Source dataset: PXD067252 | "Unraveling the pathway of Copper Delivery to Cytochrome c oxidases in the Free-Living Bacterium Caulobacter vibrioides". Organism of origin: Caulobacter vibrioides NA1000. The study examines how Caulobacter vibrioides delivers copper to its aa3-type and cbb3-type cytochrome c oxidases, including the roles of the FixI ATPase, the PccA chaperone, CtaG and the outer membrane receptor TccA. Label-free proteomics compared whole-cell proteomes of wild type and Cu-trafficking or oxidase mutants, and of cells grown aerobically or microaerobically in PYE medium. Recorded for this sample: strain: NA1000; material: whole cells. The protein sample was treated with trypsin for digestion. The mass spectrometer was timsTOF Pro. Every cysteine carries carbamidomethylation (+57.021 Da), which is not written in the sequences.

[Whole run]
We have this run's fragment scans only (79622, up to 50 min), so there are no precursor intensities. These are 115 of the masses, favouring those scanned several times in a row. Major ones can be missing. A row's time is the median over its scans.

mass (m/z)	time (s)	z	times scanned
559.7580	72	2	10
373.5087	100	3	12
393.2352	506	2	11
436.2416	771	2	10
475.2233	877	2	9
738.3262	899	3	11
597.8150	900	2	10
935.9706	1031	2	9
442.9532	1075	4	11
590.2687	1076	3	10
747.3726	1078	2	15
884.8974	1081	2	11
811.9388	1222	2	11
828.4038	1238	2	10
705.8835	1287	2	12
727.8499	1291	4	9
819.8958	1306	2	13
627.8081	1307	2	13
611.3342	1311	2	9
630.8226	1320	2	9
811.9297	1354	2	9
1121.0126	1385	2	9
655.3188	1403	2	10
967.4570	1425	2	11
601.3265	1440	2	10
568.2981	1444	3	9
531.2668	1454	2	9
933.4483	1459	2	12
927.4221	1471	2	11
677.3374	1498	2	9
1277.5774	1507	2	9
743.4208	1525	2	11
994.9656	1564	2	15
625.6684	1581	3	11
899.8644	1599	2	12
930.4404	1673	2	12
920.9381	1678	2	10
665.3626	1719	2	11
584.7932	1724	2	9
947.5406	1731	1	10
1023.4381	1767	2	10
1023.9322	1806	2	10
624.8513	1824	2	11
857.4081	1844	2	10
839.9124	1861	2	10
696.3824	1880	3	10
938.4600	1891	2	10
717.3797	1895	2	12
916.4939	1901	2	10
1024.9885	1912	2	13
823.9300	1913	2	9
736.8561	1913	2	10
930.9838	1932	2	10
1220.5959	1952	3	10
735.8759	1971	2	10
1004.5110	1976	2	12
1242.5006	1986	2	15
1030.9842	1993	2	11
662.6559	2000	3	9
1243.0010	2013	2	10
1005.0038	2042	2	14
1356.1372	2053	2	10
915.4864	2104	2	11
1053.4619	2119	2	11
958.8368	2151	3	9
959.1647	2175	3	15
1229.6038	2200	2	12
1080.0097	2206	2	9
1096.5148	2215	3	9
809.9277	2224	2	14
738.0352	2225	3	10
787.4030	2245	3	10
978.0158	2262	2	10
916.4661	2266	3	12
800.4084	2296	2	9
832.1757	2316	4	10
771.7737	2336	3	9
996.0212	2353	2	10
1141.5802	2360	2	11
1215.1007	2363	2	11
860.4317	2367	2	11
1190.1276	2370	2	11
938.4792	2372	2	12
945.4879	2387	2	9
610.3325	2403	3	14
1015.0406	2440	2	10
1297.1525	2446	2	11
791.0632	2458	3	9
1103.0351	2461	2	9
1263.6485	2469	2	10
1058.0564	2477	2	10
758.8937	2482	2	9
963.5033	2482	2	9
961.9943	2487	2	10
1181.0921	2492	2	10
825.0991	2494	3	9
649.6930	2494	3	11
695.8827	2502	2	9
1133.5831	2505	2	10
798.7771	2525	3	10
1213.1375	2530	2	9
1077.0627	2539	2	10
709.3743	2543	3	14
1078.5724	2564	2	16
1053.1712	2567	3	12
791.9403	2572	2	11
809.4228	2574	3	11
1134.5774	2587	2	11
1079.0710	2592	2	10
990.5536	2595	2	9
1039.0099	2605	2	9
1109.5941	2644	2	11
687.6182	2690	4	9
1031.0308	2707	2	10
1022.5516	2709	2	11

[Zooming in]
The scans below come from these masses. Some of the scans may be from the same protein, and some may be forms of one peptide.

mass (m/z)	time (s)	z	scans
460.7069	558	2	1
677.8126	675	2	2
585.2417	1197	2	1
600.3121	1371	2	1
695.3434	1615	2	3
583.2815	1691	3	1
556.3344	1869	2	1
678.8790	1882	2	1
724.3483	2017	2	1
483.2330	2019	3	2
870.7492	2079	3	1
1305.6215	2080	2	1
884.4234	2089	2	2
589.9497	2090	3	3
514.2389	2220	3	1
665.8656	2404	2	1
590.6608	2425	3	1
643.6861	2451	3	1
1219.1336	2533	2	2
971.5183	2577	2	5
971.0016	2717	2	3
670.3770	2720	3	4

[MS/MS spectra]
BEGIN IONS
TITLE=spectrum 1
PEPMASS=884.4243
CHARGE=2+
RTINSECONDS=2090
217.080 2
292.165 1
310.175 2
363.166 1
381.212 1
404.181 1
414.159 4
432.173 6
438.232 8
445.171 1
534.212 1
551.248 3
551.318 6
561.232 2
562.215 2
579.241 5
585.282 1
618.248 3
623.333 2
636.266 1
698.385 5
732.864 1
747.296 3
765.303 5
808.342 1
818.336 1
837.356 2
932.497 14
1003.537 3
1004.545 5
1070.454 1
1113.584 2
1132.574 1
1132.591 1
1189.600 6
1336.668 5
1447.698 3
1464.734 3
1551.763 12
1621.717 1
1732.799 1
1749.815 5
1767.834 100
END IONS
Annotation: 217.08 b_2, 292.17 y_2-H2O, 310.18 y_2, 363.17 internal SQF, 381.21 y_3, 414.16 b_4-H2O, 432.17 b_4, 438.23 y_4, 551.25 a_5, 551.32 y_5, 561.23 b_5-H2O, 562.22 b_5-NH3, 579.24 b_5, 618.25 b_6-H2O, 623.33 internal PHFLGA, 636.27 b_6, 698.39 y_6, 732.86 y_13++, 747.30 b_7-H2O, 765.30 b_7, 818.34 b_8-H2O, 932.50 y_8, 1003.54 y_9, 1070.45 b_10, 1132.57 y_10, 1189.60 y_11, 1336.67 y_12, 1447.70 y_13-NH3, 1464.73 y_13, 1551.76 y_14, 1621.72 b_15, 1767.83 precursor
Best candidate: SESQFGEAPHFLGAYK
Probability correct: 0.99

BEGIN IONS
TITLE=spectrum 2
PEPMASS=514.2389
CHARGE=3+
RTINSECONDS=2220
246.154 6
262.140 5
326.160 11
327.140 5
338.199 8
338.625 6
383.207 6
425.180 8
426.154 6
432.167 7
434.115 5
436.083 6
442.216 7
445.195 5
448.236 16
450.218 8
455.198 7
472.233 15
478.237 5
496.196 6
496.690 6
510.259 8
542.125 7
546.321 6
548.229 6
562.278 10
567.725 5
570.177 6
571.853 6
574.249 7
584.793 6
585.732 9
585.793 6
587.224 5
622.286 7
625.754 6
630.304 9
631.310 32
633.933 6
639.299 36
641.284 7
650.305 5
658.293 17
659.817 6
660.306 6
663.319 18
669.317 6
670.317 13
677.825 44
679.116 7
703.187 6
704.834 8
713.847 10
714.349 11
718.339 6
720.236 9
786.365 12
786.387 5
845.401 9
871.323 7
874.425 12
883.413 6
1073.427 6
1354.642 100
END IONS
Annotation: 262.14 y_2, 383.21 internal REP, 442.22 y_7++, 472.23 internal WRE, 510.26 y_4, 584.79 y_9++, 622.29 internal PFETF, 630.30 a_5, 639.30 y_5, 658.29 b_5, 669.32 y_10-NH3++, 677.83 y_10++, 704.83 y_11-NH3++, 786.37 y_6, 883.41 y_7, 1354.64 y_10
Best candidate: DAWREPFETFDK
Probability correct: 0.99

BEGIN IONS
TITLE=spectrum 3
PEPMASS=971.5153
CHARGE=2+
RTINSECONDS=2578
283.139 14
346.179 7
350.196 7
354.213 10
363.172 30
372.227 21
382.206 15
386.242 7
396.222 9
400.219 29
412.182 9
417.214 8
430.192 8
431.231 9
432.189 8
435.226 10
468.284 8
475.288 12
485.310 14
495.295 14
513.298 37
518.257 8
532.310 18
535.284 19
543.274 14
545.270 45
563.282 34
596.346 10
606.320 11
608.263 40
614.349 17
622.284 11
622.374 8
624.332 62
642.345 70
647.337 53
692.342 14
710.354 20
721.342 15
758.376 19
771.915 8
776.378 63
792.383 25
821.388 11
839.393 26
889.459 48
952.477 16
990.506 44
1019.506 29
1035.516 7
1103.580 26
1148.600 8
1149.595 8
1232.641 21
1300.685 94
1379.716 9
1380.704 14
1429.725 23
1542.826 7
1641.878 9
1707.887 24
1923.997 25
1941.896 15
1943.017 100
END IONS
Annotation: 283.14 b_4-H2O, 372.23 a_5, 382.21 b_5-H2O, 400.22 b_5, 485.31 a_6, 495.30 b_6-H2O, 513.30 b_6, 608.26 y_6, 614.35 a_7, 624.33 b_7-H2O, 642.35 b_7, 721.34 y_7, 771.92 y_15++, 792.38 y_8, 1019.51 y_10, 1300.69 y_13, 1429.73 y_14, 1641.88 y_16
Best candidate: GGSVVLEPLAQVALGSDSSR
Probability correct: 0.90
Probably co-isolated: YAQSLFELTIENGSLQK, 2+, precursor 971.00. Ions: 475.29 y_4, 532.31 y_5, 563.28 b_5, 710.35 b_6, 839.39 b_7, 952.48 b_8

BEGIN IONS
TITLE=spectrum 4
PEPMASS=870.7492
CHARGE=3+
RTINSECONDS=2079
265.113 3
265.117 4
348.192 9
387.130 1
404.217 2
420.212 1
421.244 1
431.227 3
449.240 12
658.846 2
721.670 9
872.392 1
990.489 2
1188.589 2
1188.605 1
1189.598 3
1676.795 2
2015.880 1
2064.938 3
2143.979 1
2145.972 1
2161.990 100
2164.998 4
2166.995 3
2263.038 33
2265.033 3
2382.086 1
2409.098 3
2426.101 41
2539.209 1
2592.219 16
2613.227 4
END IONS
Annotation: 265.12 internal YT, 348.19 b_3, 420.21 y_4, 421.24 a_4, 431.23 b_4-H2O, 449.24 b_4, 658.85 y_12++, 990.49 y_9, 1188.59 y_11, 1189.60 y_11 M+1, 1676.80 y_15, 2064.94 y_18, 2143.98 y_19-H2O, 2161.99 y_19, 2263.04 y_20, 2426.10 y_21
Best candidate: AIYTPCEVCAEKPTPTWSVSADK
Probability correct: 0.90

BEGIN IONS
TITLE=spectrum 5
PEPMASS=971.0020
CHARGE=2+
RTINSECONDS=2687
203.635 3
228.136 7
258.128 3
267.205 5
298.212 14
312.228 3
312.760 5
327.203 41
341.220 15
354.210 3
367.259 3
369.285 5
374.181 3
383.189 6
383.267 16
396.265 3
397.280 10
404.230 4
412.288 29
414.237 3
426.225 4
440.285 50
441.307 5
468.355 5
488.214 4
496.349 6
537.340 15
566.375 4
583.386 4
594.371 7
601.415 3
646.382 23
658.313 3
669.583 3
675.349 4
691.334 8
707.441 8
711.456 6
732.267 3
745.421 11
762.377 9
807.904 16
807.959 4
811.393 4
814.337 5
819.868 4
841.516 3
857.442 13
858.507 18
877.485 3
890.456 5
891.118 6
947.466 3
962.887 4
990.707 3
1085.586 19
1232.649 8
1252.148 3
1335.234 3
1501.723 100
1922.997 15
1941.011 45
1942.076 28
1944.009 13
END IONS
Annotation: 228.14 b_3, 312.23 internal VVL, 327.20 b_4, 383.27 internal AVVL, 404.23 y_3, 440.29 b_5, 537.34 b_6, 594.37 b_7, 691.33 y_6, 707.44 b_8, 762.38 y_7, 807.90 y_15++, 857.44 y_16++, 1232.65 b_13-H2O, 1501.72 y_14
Best candidate: GAVVLPGLDEDLADTAWAK
Probability correct: 0.99

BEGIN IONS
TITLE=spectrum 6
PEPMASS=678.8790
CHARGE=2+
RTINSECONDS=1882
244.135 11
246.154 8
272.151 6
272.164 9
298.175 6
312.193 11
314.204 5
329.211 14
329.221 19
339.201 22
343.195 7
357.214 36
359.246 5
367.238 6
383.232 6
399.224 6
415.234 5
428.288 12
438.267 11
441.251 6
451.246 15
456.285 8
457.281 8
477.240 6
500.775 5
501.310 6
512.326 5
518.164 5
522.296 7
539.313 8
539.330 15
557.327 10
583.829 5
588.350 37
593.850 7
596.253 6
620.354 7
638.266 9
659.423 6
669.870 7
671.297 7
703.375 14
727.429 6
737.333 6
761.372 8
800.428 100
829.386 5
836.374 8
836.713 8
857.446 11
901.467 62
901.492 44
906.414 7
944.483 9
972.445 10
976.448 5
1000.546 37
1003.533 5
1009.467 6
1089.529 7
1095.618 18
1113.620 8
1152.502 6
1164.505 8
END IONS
Annotation: 246.15 y_2, 298.18 internal VTP, 329.22 a_4, 339.20 b_4-H2O, 357.21 b_4, 359.25 y_3, 428.29 a_5, 438.27 b_5-H2O, 451.25 y_8++, 456.29 b_5, 500.78 y_9++, 539.31 b_6-H2O, 557.33 b_6, 583.83 y_11-H2O++, 588.35 y_5, 669.87 precursor-H2O++, 703.38 y_6, 800.43 y_7, 901.47 y_8, 1000.55 y_9, 1095.62 y_10-H2O, 1113.62 y_10
Best candidate: TAALVTPDQTLAR
Probability correct: 0.99

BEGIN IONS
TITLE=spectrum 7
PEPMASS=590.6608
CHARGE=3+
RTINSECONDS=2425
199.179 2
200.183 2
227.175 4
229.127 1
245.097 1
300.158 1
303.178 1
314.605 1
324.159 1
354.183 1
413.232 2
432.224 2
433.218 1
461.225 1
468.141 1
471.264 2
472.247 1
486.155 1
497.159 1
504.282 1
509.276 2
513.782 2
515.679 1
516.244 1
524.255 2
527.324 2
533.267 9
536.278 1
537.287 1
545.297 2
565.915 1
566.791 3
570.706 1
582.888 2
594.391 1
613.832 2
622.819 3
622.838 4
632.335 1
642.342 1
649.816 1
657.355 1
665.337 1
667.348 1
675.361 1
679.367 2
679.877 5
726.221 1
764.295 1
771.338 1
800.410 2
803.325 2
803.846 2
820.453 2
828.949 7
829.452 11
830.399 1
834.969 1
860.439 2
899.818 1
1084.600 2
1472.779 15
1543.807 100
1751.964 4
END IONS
Annotation: 199.18 a_2, 227.18 b_2, 229.13 y_2-NH3, 303.18 y_3, 413.23 b_4, 432.22 y_4, 504.28 b_9-H2O++, 516.24 y_5-NH3, 533.27 y_5, 613.83 y_11-H2O++, 622.84 y_11++, 632.34 y_6, 679.37 y_12++, 828.95 y_15++, 829.45 y_15++ M+1, 860.44 y_8, 1472.78 y_13, 1543.81 y_14
Best candidate: LIADLLDRDLVTEGAR
Probability correct: 0.99

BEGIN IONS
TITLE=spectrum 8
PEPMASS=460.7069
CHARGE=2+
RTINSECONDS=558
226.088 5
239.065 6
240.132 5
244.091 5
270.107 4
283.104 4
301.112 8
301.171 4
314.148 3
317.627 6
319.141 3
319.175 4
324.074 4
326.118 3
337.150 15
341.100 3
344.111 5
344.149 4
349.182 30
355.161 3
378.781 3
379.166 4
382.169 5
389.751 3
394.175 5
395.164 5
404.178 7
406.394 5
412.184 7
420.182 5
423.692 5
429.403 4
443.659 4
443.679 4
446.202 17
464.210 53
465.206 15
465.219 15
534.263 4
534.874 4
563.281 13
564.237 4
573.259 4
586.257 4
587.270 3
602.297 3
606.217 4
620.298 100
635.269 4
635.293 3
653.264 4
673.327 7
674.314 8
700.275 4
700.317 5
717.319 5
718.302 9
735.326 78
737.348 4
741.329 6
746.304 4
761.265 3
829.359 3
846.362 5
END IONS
Annotation: 244.09 internal QN(+0.98), 283.10 b_3-H2O, 301.11 b_3, 349.18 y_3, 446.20 y_4-H2O, 464.21 y_4, 563.28 y_5, 602.30 y_6-H2O, 620.30 y_6, 717.32 y_7-H2O, 718.30 y_7-NH3, 735.33 y_7, 746.30 b_8, 846.36 y_8-NH3
Best candidate: GQN(+0.98)GVDSSR
Probability correct: 0.99

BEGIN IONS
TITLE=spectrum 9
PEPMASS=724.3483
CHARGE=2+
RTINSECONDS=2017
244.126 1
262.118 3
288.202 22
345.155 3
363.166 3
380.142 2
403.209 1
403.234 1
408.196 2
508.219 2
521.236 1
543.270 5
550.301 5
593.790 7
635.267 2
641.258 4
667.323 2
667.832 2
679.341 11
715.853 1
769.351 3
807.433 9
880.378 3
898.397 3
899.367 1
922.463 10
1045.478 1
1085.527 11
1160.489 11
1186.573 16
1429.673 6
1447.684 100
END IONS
Annotation: 262.12 b_3, 288.20 y_2, 345.16 b_4-H2O, 363.17 b_4, 403.23 y_3, 508.22 b_5-H2O, 543.27 y_8++, 550.30 y_4, 593.79 y_9++, 641.26 b_6, 667.32 y_10++, 679.34 y_5, 769.35 b_7, 807.43 y_6, 880.38 b_8-H2O, 898.40 b_8, 922.46 y_7, 1045.48 b_9, 1085.53 y_8, 1160.49 b_10, 1186.57 y_9, 1447.68 precursor
Best candidate: GGFTYDKEFDIR
Probability correct: 0.99

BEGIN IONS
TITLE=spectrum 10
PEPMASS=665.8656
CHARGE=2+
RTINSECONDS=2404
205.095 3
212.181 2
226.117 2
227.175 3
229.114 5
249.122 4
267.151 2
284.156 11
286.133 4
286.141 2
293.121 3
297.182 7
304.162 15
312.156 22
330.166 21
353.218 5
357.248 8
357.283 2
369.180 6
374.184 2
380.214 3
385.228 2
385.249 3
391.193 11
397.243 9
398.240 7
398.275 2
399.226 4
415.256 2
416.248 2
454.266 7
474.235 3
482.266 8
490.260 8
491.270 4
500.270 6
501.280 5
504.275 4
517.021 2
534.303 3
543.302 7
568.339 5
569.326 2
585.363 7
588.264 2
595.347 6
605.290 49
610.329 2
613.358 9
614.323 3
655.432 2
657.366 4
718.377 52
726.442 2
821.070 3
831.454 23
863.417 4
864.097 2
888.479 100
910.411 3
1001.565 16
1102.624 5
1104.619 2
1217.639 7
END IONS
Annotation: 227.18 internal LI, 229.11 b_2, 304.16 y_2, 312.16 b_3-H2O, 330.17 b_3, 391.19 y_3, 399.23 internal GLID, 482.27 b_5-H2O, 490.26 y_4, 500.27 b_5, 501.28 y_9++, 543.30 y_10-NH3++, 585.36 a_6, 588.26 y_5-NH3, 595.35 b_6-H2O, 605.29 y_5, 613.36 b_6, 718.38 y_6, 726.44 b_7, 831.45 y_7, 888.48 y_8, 1001.57 y_9, 1102.62 y_10, 1217.64 y_11
Best candidate: LDTLGLIDVSER
Probability correct: 0.99

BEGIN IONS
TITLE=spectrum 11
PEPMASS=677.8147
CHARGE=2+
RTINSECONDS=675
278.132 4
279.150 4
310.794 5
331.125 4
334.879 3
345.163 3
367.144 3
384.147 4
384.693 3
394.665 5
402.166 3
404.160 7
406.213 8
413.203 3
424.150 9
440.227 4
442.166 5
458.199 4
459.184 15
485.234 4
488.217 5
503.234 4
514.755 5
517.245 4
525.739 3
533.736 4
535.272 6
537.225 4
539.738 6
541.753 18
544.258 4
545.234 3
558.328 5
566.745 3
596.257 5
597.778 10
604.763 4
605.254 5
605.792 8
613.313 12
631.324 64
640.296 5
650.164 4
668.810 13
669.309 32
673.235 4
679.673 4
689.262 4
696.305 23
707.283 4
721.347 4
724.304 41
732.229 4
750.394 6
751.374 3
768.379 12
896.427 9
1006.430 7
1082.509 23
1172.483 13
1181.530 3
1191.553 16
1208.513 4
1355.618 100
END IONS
Annotation: 384.69 y_7++, 402.17 internal SQGE, 406.21 y_4, 459.18 b_5, 517.25 y_5-NH3, 541.75 y_10++, 596.26 b_12-NH3++, 604.76 b_12++, 605.79 y_11++, 631.32 y_6, 640.30 y_12-H2O++, 668.81 precursor-H2O++, 669.31 precursor-NH3++, 696.31 a_7, 707.28 b_7-NH3, 724.30 b_7, 768.38 y_7, 896.43 y_8, 1006.43 b_10, 1082.51 y_10, 1208.51 b_12
Best candidate: GSQGEQHPQGAMK
Probability correct: 0.99

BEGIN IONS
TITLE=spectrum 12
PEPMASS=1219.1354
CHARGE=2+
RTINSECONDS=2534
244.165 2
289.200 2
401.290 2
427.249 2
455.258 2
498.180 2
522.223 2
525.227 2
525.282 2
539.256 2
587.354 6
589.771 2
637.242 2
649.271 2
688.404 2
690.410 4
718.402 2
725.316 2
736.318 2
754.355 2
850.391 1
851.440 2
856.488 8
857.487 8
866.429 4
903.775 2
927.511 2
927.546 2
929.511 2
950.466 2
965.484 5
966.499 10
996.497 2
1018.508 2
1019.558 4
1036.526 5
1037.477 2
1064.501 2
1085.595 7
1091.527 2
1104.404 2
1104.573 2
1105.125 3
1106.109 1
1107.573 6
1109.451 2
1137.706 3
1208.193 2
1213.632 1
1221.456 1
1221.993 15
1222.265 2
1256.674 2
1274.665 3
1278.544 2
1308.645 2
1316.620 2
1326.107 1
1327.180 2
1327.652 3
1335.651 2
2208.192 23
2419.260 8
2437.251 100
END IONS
Annotation: 401.29 y_3, 525.23 b_5, 587.35 y_5, 637.24 b_6-NH3, 688.40 y_6, 736.32 b_7-NH3, 856.49 y_8, 857.49 y_8 M+1, 866.43 b_8, 927.51 y_9, 965.48 b_9, 1018.51 b_10-H2O, 1036.53 b_10, 1085.60 y_11, 1107.57 b_11, 1335.65 b_14-NH3, 2208.19 y_23, 2437.25 precursor
Best candidate: DNPPTEVLVAAGSTGTAPATADLLR
Probability correct: 0.99

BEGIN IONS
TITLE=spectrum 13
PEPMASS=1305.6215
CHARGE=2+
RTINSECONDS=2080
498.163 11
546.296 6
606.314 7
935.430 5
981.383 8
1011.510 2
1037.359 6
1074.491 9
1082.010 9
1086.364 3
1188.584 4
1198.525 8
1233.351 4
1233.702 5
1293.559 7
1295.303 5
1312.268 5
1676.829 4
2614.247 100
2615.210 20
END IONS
Annotation: 546.30 b_5, 606.31 y_6, 1074.49 y_10-NH3, 1188.58 y_11
Best candidate: AIYTPCEVCAEKPTPTWSVSADK
Probability correct: 0.60
Also possible: another sequence or form, probability 0.40

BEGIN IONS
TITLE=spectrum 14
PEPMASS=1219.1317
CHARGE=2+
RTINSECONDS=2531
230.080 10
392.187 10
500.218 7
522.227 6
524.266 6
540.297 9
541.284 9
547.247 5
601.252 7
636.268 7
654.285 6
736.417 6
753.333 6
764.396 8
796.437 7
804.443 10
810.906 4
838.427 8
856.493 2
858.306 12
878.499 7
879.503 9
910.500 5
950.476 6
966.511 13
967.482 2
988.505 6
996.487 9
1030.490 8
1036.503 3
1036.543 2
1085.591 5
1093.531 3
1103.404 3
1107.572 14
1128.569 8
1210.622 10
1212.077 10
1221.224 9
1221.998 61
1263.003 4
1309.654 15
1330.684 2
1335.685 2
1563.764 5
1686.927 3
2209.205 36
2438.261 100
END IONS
The same precursor as scan 12 and at about the same time. The peaks in common include that scan's b_10, b_11, y_8 and y_11.
Annotation: 230.08 b_2, 636.27 b_6-H2O, 654.29 b_6, 753.33 b_7, 856.49 y_8, 910.50 y_9-NH3, 1036.54 b_10, 1085.59 y_11, 1107.57 b_11, 1210.62 precursor-NH3++, 1330.68 y_14, 1563.76 b_17-H2O
Best candidate: DNPPTEVLVAAGSTGTAPATADLLR
Probability correct: 0.90

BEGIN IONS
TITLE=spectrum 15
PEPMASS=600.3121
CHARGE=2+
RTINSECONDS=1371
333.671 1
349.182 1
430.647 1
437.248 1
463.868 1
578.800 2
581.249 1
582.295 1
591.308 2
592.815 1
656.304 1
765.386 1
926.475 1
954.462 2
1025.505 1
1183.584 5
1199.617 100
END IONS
Annotation: 591.31 precursor-H2O++, 926.48 a_8, 954.46 b_8, 1025.51 b_9, 1199.62 precursor
Best candidate: RFYSGTLEAR
Probability correct: 0.60
Also possible: another sequence or form, probability 0.40

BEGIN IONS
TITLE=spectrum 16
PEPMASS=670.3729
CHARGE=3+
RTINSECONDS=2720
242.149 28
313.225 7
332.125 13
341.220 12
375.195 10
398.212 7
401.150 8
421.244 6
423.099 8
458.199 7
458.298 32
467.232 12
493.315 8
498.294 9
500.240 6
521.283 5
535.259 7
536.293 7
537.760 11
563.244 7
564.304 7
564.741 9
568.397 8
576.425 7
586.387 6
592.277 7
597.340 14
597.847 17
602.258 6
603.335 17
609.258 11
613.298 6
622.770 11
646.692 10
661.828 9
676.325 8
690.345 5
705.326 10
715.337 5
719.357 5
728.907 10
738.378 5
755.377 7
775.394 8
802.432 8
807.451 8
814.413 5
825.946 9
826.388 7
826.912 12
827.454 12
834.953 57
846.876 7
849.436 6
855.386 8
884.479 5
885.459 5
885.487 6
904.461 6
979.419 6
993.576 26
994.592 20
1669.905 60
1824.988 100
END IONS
Annotation: 242.15 b_3, 313.23 a_4, 341.22 b_4, 458.30 y_4, 586.39 y_5, 597.34 y_10++, 597.85 y_10++ M+1, 646.69 y_18+++, 825.95 y_15-H2O++, 834.95 y_15++, 884.48 y_16++, 885.46 b_10-H2O, 993.58 y_8, 1824.99 y_17
Best candidate: ALGVGGVDFSLPFYKPLTK
Probability correct: 0.90

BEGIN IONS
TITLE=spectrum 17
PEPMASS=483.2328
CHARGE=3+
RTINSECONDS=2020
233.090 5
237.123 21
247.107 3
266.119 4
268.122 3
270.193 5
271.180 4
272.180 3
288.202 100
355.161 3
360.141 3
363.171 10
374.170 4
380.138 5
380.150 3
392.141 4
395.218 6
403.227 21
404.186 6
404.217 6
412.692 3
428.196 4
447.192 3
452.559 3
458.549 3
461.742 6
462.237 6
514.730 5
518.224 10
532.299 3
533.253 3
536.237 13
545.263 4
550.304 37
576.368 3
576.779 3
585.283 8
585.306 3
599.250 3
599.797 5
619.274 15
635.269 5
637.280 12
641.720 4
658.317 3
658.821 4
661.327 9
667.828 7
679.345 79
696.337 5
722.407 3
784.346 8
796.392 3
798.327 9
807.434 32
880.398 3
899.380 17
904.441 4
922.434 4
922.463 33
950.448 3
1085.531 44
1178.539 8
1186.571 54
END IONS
The same neutral mass as scan 9, in a different charge state and at about the same time. Recurring here: scan 9's y_2, y_3, y_4, y_5, y_6, y_7, y_8 and y_9.
Annotation: 270.19 y_2-H2O, 271.18 y_2-NH3, 288.20 y_2, 363.17 b_4, 395.22 y_6-H2O++, 403.23 y_3, 404.22 y_6++, 461.74 y_7++, 514.73 b_9-NH3++, 536.24 internal YDKE, 550.30 y_4, 585.28 y_9-NH3++, 637.28 b_11++, 658.32 y_10-H2O++, 658.82 y_10-NH3++, 661.33 y_5-H2O, 679.35 y_5, 807.43 y_6, 880.40 b_8-H2O, 904.44 y_7-H2O, 922.46 y_7, 1085.53 y_8, 1186.57 y_9
Best candidate: GGFTYDKEFDIR
Probability correct: 0.99

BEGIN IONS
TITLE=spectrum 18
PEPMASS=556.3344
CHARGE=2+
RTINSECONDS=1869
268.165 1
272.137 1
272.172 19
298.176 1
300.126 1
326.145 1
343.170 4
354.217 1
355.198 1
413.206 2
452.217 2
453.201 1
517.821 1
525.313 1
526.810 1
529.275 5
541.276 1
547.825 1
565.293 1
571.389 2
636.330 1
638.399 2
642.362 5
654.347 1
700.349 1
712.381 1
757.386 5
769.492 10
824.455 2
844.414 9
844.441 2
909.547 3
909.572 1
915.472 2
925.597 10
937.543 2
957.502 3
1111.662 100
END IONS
Annotation: 326.15 b_3-NH3, 343.17 b_3, 541.28 b_5, 547.83 precursor-NH3++, 571.39 y_5, 654.35 b_6, 769.49 y_7, 824.46 b_8, 909.55 a_9, 925.60 y_8, 937.54 b_9
Best candidate: ADRPTLGLLR
Probability correct: 0.99

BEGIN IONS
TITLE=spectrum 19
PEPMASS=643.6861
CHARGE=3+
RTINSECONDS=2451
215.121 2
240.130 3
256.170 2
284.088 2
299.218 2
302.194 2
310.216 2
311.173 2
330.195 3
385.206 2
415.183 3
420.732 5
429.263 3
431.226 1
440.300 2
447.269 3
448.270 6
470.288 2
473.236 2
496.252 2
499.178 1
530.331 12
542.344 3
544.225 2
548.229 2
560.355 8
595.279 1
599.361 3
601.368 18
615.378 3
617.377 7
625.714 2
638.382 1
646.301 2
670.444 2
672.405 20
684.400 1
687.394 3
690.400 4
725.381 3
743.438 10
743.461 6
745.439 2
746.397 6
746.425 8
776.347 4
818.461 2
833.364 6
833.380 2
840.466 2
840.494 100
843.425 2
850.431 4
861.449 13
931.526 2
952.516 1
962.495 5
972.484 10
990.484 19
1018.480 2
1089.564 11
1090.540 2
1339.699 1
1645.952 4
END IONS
Annotation: 311.17 internal PAAA, 330.20 b_3-H2O, 415.18 internal LGED, 429.26 b_4-H2O, 431.23 b_8++, 447.27 b_4, 470.29 y_9++, 530.33 y_4, 542.34 b_5-H2O, 560.36 b_5, 599.36 b_6-H2O, 601.37 y_5, 617.38 b_6, 672.41 y_6, 743.44 y_7, 746.43 b_7, 840.49 y_8, 843.43 b_8-H2O, 861.45 b_8, 962.50 a_9, 972.48 b_9-H2O, 990.48 b_9, 1089.56 b_10
Best candidate: HPLVLGEDEVPAAALLER
Probability correct: 0.99

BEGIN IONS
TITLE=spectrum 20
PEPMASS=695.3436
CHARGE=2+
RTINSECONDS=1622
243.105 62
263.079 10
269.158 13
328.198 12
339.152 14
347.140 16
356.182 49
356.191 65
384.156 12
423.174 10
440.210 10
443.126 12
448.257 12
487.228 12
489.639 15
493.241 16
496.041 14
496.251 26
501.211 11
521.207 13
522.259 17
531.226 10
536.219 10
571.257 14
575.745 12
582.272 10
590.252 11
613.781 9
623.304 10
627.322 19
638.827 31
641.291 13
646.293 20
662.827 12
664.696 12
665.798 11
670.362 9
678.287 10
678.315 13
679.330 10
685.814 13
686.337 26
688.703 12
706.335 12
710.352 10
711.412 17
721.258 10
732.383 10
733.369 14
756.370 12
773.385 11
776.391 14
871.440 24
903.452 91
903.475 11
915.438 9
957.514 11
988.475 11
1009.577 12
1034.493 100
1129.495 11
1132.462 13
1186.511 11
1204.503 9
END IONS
Annotation: 243.11 b_2, 328.20 a_3, 356.19 b_3, 487.23 b_4, 571.26 b_5-NH3, 686.34 precursor-H2O++, 903.45 y_9, 1034.49 y_10
Best candidate: NQIMTAEGAVEAR
Probability correct: 0.90

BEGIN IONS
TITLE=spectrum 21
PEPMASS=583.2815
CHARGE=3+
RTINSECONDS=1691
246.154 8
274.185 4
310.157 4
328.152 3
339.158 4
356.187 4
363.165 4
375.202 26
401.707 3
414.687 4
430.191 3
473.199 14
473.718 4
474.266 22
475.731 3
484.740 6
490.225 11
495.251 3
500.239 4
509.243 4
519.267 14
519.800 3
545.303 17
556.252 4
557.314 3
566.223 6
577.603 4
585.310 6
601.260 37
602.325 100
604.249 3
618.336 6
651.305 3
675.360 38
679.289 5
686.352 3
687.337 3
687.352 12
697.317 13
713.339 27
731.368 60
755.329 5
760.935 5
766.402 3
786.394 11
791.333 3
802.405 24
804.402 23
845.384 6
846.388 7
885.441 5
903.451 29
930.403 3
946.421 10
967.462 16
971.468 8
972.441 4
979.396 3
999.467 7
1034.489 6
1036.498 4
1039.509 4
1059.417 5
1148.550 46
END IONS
Against scan 20, the neutral mass is about 358.15 Da heavier. The peaks in common include scan 20's y_9 and y_10. Moved by the same mass: that scan's b_2 to 601.26 (b_5 here), b_4 to 845.38 (b_7 here).
Annotation: 246.15 y_2, 375.20 y_3, 401.71 y_8++, 473.20 b_4, 473.72 b_8++, 474.27 y_4, 500.24 b_9-H2O++, 509.24 b_9++, 545.30 y_5, 577.60 precursor-NH3+++, 601.26 b_5, 602.33 y_6, 697.32 b_6-NH3, 731.37 y_7, 802.41 y_8, 845.38 b_7, 885.44 y_9-H2O, 903.45 y_9, 946.42 b_8, 999.47 b_9-H2O, 1034.49 y_10
Best candidate: DDKNQIMTAEGAVEAR
Probability correct: 0.99

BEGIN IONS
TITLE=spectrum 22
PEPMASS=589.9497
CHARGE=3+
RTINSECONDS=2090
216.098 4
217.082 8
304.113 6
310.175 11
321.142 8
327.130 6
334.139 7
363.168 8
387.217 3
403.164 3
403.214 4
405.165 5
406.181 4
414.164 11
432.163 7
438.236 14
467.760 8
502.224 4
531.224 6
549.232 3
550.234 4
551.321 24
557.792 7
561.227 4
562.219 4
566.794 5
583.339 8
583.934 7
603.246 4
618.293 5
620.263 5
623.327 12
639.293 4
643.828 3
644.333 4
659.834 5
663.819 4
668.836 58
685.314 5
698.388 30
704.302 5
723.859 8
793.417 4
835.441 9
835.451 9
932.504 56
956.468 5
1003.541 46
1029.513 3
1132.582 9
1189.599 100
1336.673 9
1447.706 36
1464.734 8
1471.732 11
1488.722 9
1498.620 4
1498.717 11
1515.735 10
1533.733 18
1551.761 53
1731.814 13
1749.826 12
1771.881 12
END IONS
Same neutral mass as scan 1, in a different charge state and at about the same time. Recurring here: scan 1's y_6, y_8, y_9, y_10, y_11, y_12, y_13 and y_14.
Annotation: 216.10 internal SQ, 217.08 b_2, 304.11 b_3, 310.18 y_2, 334.14 internal FGE, 363.17 internal SQF, 414.16 b_4-H2O, 438.24 y_4, 551.32 y_5, 557.79 y_10-H2O++, 561.23 b_5-H2O, 562.22 b_5-NH3, 566.79 y_10++, 623.33 internal PHFLGA, 659.83 y_12-H2O++, 668.84 y_12++, 685.31 b_13-H2O++, 698.39 y_6, 723.86 y_13-H2O++, 835.45 y_7, 932.50 y_8, 1003.54 y_9, 1132.58 y_10, 1189.60 y_11, 1336.67 y_12, 1447.71 y_13-NH3, 1464.73 y_13, 1533.73 y_14-H2O, 1551.76 y_14
Best candidate: SESQFGEAPHFLGAYK
Probability correct: 0.99

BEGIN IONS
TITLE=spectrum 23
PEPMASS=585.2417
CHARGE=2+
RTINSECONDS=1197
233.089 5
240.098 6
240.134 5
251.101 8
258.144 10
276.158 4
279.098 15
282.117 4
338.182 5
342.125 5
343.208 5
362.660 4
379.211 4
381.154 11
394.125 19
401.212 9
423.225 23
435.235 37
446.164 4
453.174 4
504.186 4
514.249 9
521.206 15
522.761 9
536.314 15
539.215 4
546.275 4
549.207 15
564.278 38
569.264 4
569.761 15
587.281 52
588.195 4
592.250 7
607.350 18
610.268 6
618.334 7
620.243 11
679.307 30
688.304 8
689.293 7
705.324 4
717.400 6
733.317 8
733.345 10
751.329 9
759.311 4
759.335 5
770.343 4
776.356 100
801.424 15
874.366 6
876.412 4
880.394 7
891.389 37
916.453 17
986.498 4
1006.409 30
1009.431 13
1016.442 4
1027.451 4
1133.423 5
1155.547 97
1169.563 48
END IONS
Annotation: 251.10 a_2, 279.10 b_2, 338.18 y_2, 394.13 b_3, 435.24 y_3, 564.28 y_4, 588.20 b_5-H2O, 679.31 y_5, 759.34 y_6-NH3, 776.36 y_6, 874.37 y_7-NH3, 891.39 y_7, 1006.41 y_8
Best candidate: YDDPDEPYR
Probability correct: 0.99

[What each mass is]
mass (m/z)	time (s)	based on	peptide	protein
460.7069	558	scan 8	GQN(+0.98)GVDSSR	lptD
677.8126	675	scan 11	GSQGEQHPQGAMK	addB
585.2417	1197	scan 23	YDDPDEPYR	addB
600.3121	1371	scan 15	RFYSGTLEAR (uncertain)	lptD, if the peptide is right
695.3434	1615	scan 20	NQIMTAEGAVEAR	lptD
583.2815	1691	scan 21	DDKNQIMTAEGAVEAR	lptD
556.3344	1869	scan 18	ADRPTLGLLR	NagC-family transcriptional regulator (A0A0H3C8D7)
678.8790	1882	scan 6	TAALVTPDQTLAR	addB
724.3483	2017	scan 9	GGFTYDKEFDIR	lptD
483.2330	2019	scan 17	GGFTYDKEFDIR	lptD
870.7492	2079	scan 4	AIYTPCEVCAEKPTPTWSVSADK	lptD
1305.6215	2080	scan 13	AIYTPCEVCAEKPTPTWSVSADK (uncertain)	lptD, if the peptide is right
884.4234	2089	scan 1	SESQFGEAPHFLGAYK	lptD
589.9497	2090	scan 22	SESQFGEAPHFLGAYK	lptD
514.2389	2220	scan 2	DAWREPFETFDK	NagC-family transcriptional regulator (A0A0H3C8D7)
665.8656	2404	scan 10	LDTLGLIDVSER	addB
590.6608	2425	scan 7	LIADLLDRDLVTEGAR	NagC-family transcriptional regulator (A0A0H3C8D7)
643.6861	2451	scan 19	HPLVLGEDEVPAAALLER	addB
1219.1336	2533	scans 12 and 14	DNPPTEVLVAAGSTGTAPATADLLR	addB
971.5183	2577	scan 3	GGSVVLEPLAQVALGSDSSR	lptD
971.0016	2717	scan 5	GAVVLPGLDEDLADTAWAK	addB
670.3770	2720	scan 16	ALGVGGVDFSLPFYKPLTK	lptD

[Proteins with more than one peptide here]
- Scans 1, 3, 4, 8, 9, 16, 17, 20, 21 and 22: 8 peptides of LPS-assembly protein LptD (lptD, A0A0H3CA88). These scans cover residues 79-94, 177-199, 302-313, 454-478 and 532-570 of its 809 residues. Scans 13 and 15 may belong here too.
- Scans 2, 7 and 18: 3 peptides of NagC-family transcriptional regulator (CCNA_01870, A0A0H3C8D7). These scans cover residues 58-73, 117-128 and 262-271 of its 384 residues.
- Scans 5, 6, 10, 11, 12, 14, 19 and 23: 7 peptides of ATP-dependent nuclease subunit B AddB (addB, A0A0H3CC48). These scans cover residues 188-199, 213-237, 245-263, 266-278, 375-387, 439-456 and 954-962 of its 996 residues.